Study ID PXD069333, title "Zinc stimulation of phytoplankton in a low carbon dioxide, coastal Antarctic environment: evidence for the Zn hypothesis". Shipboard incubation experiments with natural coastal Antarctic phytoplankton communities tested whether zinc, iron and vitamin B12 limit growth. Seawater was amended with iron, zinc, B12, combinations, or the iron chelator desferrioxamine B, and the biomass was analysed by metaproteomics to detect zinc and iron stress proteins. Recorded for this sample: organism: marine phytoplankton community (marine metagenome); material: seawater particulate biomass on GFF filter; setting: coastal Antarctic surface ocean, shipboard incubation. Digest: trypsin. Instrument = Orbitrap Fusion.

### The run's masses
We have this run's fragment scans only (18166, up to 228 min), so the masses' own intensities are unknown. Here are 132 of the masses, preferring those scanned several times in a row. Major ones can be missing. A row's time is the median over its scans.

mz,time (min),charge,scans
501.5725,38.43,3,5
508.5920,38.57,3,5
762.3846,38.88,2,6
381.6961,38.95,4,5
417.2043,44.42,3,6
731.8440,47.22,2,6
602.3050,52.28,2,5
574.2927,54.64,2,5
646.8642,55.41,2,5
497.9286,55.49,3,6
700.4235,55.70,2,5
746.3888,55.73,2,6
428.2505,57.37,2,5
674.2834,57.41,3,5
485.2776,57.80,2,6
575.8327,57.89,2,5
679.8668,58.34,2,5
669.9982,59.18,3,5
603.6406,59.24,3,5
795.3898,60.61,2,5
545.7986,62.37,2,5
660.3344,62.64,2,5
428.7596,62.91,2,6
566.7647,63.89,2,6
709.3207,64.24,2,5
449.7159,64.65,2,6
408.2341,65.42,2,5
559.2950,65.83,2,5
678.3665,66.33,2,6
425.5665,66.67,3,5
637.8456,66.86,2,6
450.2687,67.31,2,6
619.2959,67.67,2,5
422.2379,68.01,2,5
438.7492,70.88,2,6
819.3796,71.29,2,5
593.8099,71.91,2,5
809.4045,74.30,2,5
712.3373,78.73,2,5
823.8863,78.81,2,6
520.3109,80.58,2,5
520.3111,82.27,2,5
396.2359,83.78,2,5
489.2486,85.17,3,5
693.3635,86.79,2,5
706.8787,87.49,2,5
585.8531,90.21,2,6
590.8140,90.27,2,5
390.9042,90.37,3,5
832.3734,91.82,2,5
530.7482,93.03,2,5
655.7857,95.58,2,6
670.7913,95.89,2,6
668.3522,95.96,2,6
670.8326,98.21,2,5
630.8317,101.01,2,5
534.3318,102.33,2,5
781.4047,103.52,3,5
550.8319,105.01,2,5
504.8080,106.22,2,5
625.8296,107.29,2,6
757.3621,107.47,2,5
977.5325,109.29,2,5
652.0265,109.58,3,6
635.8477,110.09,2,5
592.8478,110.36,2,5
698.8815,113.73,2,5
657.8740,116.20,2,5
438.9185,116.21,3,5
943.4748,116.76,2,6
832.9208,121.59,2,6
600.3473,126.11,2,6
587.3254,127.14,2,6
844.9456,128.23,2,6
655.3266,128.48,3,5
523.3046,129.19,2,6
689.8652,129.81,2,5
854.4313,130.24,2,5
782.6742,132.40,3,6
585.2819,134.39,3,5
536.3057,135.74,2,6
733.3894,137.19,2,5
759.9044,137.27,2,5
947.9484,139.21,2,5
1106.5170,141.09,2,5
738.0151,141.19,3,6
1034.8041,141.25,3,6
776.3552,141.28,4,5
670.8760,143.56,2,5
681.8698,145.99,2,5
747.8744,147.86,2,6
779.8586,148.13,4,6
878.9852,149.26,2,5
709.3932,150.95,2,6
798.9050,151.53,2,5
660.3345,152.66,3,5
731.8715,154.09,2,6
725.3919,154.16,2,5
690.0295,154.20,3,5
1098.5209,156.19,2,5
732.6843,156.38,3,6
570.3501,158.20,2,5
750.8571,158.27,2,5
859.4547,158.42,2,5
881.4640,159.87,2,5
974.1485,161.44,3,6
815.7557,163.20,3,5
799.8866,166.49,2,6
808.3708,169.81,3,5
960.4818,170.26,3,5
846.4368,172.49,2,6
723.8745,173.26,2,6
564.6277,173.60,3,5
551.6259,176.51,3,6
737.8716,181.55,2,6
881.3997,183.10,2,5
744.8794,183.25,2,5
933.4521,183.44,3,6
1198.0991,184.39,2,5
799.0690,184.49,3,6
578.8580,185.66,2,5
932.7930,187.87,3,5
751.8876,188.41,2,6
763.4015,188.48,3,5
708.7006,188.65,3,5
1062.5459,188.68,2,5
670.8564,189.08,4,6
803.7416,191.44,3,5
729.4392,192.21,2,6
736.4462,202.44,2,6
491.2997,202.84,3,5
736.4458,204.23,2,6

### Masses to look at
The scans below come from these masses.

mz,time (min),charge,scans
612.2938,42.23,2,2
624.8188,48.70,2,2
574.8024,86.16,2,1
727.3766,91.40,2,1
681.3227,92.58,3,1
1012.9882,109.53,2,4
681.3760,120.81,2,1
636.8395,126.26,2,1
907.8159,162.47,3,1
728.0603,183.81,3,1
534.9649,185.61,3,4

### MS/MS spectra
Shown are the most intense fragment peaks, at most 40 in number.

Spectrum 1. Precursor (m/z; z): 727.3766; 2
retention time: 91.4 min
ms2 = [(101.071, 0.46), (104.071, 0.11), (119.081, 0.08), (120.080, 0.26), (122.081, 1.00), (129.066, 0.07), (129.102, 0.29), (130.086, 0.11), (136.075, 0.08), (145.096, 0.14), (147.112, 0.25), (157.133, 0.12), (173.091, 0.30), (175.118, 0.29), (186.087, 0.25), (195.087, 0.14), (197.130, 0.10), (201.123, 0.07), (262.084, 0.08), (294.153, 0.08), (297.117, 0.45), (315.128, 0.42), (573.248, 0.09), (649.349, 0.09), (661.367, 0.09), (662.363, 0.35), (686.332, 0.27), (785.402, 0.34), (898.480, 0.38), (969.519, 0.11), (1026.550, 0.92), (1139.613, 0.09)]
Putative peptide: EGQIGAIVLC[Carbamidomethyl]HTR
Estimated probability: 90%
Lower-ranked matches: none close
Fragment assignments:
- 101.071: imm Q
- 129.066: int GA
- 175.118: y1
- 186.087: int GQ
- 297.117: b3-H2O
- 315.128: b3
- 573.248: y4
- 686.332: y5
- 785.402: y6
- 898.480: y7
- 969.519: y8
- 1026.550: y9
- 1139.613: y10

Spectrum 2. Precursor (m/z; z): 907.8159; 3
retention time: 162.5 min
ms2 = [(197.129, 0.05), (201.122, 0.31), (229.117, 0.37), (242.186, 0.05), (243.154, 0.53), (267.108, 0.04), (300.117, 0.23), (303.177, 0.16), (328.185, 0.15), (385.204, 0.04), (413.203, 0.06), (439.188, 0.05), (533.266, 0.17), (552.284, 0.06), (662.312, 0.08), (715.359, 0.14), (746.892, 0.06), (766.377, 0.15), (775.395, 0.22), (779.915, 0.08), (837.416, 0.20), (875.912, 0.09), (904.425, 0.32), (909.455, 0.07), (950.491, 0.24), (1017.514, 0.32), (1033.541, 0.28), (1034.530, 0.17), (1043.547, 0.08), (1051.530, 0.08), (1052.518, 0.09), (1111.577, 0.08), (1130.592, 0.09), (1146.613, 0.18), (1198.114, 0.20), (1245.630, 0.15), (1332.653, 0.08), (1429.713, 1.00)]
Putative peptide: DLVATHEALTLKPSDILEIETEQR
Estimated probability: 99%
Lower-ranked matches: none close
Fragment assignments:
- 201.122: a2
- 229.117: b2
- 242.186: int LK
- 267.108: int HE
- 300.117: int PSD
- 303.177: y2
- 328.185: b3
- 413.203: int PSDI
- 533.266: y4
- 662.312: y5
- 715.359: y12++
- 766.377: b7
- 775.395: y6
- 837.416: b8
- 904.425: y7
- 950.491: b9
- 1017.514: y8
- 1033.541: b10-H2O
- 1034.530: y18-NH3++
- 1051.530: b10
- 1111.577: y19++
- 1130.592: y9
- 1146.613: b11-H2O
- 1245.630: y10
- 1332.653: y11
- 1429.713: y12

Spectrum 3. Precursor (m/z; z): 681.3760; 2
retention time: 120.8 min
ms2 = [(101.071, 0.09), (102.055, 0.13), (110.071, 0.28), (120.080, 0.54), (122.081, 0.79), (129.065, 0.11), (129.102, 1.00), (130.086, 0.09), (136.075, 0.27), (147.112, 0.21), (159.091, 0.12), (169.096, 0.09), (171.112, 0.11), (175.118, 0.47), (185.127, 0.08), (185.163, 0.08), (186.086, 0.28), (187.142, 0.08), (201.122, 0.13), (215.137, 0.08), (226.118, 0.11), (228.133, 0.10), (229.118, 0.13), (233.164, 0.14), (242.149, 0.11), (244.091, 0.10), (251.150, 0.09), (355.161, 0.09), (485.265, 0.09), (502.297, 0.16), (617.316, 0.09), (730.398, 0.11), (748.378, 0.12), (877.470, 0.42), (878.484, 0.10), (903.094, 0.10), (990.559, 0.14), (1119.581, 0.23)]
Putative peptide: KNEIFLDVVER
Estimated probability: 99%
Lower-ranked matches: none close
Fragment assignments:
- 102.055: imm E
- 120.080: imm F
- 175.118: y1
- 226.118: b2-NH3
- 355.161: b3-NH3
- 485.265: b4
- 502.297: y4
- 617.316: y5
- 730.398: y6
- 877.470: y7
- 990.559: y8
- 1119.581: y9

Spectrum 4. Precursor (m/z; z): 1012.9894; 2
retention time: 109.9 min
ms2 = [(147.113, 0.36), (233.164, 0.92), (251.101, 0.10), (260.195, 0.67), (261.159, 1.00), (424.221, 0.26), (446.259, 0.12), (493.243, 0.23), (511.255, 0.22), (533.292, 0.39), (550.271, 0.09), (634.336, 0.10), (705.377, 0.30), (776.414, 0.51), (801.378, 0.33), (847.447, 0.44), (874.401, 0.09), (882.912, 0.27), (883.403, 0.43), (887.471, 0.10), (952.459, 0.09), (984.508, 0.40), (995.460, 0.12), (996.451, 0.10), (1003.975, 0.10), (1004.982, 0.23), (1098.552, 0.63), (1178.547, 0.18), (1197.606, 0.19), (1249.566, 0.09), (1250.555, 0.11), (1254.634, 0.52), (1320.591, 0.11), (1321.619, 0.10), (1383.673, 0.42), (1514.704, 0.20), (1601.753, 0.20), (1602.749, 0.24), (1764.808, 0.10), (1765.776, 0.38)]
Putative peptide: FLYSMEGVNHAAATSGEIK
Estimated probability: 99%
Lower-ranked matches: none close
Fragment assignments:
- 147.113: y1
- 233.164: a2
- 251.101: int YS
- 260.195: y2
- 261.159: b2
- 424.221: b3
- 446.259: y4
- 493.243: b4-H2O
- 511.255: b4
- 533.292: y5
- 634.336: y6
- 705.377: y7
- 776.414: y8
- 801.378: y16++
- 847.447: y9
- 874.401: b17-H2O++
- 882.912: y17++
- 883.403: b17++
- 984.508: y10
- 1003.975: prec-H2O++
- 1098.552: y11
- 1197.606: y12
- 1249.566: b11
- 1254.634: y13
- 1320.591: b12
- 1383.673: y14
- 1514.704: y15
- 1601.753: y16
- 1602.749: y16 iso1
- 1764.808: y17
- 1765.776: b17

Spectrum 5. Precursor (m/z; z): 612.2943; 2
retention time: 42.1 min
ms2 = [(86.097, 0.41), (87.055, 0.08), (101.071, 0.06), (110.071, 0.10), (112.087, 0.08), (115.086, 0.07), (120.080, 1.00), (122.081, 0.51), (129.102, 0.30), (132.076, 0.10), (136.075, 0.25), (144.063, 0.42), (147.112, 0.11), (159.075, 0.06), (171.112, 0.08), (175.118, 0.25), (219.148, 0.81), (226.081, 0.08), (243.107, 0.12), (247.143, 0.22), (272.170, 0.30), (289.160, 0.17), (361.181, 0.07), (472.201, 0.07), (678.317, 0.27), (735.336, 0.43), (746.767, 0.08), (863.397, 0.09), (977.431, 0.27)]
Putative peptide: FVNQGPYENR
Estimated probability: 99%
Lower-ranked matches: none close
Fragment assignments:
- 87.055: imm N
- 101.071: imm Q
- 112.087: imm R-NH3
- 120.080: imm F
- 136.075: imm Y
- 175.118: y1
- 219.148: a2
- 243.107: int NQ
- 247.143: b2
- 289.160: y2
- 361.181: b3
- 678.317: y5
- 735.336: y6
- 863.397: y7
- 977.431: y8

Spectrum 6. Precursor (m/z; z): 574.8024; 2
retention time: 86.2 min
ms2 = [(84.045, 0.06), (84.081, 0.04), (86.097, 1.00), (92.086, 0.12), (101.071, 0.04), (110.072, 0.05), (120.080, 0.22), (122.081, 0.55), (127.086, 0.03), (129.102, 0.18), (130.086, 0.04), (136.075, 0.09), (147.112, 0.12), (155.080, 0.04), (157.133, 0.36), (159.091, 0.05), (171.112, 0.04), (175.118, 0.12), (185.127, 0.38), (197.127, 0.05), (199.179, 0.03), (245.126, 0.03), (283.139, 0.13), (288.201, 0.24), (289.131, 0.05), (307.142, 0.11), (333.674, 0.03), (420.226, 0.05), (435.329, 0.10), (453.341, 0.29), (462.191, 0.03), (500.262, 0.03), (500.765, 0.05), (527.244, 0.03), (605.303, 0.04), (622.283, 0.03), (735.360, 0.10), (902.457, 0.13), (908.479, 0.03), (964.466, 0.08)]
Putative peptide: IAASALSDIC[Carbamidomethyl]K
Estimated probability: 99%
Lower-ranked matches: none close
Fragment assignments:
- 84.081: imm K-NH3
- 86.097: imm L/I
- 129.102: y1-H2O
- 130.086: y1-NH3
- 147.112: y1
- 157.133: a2
- 185.127: b2
- 289.131: y2-H2O
- 307.142: y2
- 420.226: y3
- 622.283: y5
- 735.360: y6
- 964.466: y9

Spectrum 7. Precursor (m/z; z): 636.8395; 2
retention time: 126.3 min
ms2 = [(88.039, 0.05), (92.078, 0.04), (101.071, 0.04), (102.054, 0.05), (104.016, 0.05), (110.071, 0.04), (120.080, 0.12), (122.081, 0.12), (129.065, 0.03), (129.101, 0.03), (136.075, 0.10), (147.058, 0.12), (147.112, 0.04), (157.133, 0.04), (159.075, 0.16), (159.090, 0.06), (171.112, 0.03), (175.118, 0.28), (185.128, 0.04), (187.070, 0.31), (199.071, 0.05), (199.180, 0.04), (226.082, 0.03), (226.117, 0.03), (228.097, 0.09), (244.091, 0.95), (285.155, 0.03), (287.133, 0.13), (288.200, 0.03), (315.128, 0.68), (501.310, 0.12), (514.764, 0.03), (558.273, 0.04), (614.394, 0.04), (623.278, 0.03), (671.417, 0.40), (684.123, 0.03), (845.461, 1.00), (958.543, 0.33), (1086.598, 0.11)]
Putative peptide: DAGAIC[Propionamide]GLNVLR
Estimated probability: 90%
Lower-ranked matches: none close
Fragment assignments:
- 88.039: a1
- 101.071: int AG-CO
- 129.065: int AG
- 157.133: int AI-CO
- 159.075: a2
- 171.112: int GL
- 175.118: y1
- 185.128: int AI
- 187.070: b2
- 226.082: b3-H2O
- 244.091: b3
- 285.155: int GLN
- 287.133: a4
- 288.200: y2
- 315.128: b4
- 501.310: y4
- 614.394: y5
- 671.417: y6
- 845.461: y7
- 958.543: y8
- 1086.598: y10

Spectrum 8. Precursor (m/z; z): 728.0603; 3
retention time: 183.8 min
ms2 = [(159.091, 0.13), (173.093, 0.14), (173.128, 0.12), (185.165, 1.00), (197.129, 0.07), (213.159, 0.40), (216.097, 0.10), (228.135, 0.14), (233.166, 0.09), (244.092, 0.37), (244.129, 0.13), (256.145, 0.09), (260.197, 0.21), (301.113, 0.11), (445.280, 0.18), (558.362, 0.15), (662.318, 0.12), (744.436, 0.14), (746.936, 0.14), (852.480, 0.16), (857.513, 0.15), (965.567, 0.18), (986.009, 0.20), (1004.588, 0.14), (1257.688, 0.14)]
Putative peptide: LVNEGVQSVDHFLWLGQLK
Estimated probability: 90%
Lower-ranked matches: none close
Fragment assignments:
- 159.091: imm W
- 185.165: a2
- 213.159: b2
- 216.097: int QS
- 228.135: int VQ
- 244.092: int NE
- 260.197: y2
- 301.113: int NEG
- 445.280: y4
- 558.362: y5
- 744.436: y6
- 857.513: y7
- 1004.588: y8

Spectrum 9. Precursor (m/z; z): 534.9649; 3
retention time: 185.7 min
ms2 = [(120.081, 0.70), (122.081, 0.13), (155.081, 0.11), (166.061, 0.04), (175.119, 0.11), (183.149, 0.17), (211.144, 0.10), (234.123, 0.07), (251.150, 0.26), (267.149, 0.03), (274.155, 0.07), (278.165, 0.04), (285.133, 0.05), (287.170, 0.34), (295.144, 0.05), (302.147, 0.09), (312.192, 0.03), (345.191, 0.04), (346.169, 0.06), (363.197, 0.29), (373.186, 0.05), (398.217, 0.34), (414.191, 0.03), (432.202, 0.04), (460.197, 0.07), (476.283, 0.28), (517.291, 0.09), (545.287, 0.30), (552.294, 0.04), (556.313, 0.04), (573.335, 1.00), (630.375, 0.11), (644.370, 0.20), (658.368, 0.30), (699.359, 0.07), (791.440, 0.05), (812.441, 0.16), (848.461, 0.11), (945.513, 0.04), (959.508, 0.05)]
Putative peptide: LHFLMIGFAPLTSR
Estimated probability: 75%
Lower-ranked matches: none close
Fragment assignments:
- 120.081: imm F
- 175.119: y1
- 183.149: int PL-CO
- 211.144: int PL
- 251.150: b2
- 278.165: y5-H2O++
- 285.133: int HF
- 287.170: y5++
- 312.192: int PLT
- 345.191: y3-H2O
- 346.169: y3-NH3
- 363.197: y3
- 373.186: int GFAP
- 398.217: b3
- 476.283: y4
- 556.313: y5-NH3
- 573.335: y5
- 644.370: y6
- 791.440: y7
- 812.441: b7
- 848.461: y8
- 959.508: b8

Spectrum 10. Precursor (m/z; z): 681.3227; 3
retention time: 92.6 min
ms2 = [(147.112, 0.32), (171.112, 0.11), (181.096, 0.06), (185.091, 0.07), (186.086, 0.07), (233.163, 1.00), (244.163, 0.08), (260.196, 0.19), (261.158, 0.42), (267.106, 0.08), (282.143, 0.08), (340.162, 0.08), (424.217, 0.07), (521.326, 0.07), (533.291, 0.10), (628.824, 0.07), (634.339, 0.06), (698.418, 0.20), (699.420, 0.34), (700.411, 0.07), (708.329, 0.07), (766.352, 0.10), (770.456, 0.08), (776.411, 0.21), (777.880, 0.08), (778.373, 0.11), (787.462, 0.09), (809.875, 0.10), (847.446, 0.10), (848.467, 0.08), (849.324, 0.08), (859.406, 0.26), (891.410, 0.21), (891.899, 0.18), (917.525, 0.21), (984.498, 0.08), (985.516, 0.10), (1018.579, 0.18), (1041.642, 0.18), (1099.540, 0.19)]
Relative to scan 4, this peptide measures about 16.98 Da heavier. Recurring here: scan 4's b3, y1, y2, y5, y6, y8, y9 and y10. Shifted by that mass, divided by the ion's charge: that scan's y16++ to 809.875, y17++ to 891.410.
Putative peptide: FLYSM[Oxidation]EGVN[Deamidated]HAAATSGEIK
Estimated probability: 98%
Lower-ranked matches: none close
Fragment assignments:
- 147.112: y1
- 233.163: a2
- 260.196: y2
- 261.158: b2
- 424.217: b3
- 533.291: y5
- 634.339: y6
- 766.352: y15++
- 776.411: y8
- 809.875: y16++
- 847.446: y9
- 859.406: y17-CH4SO++
- 891.410: y17++
- 984.498: y10
- 1099.540: y11

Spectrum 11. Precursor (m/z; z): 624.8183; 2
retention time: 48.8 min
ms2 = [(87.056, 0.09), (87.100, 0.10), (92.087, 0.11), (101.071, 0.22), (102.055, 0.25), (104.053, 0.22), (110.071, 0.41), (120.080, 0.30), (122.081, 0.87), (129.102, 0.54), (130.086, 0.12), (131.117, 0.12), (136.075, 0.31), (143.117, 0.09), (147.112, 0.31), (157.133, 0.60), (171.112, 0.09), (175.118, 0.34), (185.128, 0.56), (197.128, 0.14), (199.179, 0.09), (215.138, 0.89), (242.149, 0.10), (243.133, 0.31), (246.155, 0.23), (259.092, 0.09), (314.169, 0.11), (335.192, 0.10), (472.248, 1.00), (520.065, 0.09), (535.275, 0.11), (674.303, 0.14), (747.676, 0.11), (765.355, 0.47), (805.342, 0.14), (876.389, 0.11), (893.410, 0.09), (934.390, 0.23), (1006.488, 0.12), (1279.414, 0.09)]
Putative peptide: EILQTEAESTK
Estimated probability: 99%
Lower-ranked matches: none close
Fragment assignments:
- 101.071: imm Q
- 102.055: a1
- 129.102: y1-H2O
- 130.086: y1-NH3
- 147.112: y1
- 215.138: a2
- 243.133: b2
- 335.192: y3
- 535.275: y5
- 765.355: y7
- 876.389: y8-NH3
- 893.410: y8
- 1006.488: y9

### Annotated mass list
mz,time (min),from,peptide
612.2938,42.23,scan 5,FVNQGPYENR
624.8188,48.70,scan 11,EILQTEAESTK
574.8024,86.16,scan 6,IAASALSDIC[Carbamidomethyl]K
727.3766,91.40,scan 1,EGQIGAIVLC[Carbamidomethyl]HTR
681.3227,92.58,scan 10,FLYSM[Oxidation]EGVN[Deamidated]HAAATSGEIK
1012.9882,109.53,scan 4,FLYSMEGVNHAAATSGEIK
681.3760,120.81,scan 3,KNEIFLDVVER
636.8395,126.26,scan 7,DAGAIC[Propionamide]GLNVLR
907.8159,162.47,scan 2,DLVATHEALTLKPSDILEIETEQR
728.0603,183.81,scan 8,LVNEGVQSVDHFLWLGQLK
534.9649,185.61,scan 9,LHFLMIGFAPLTSR (uncertain)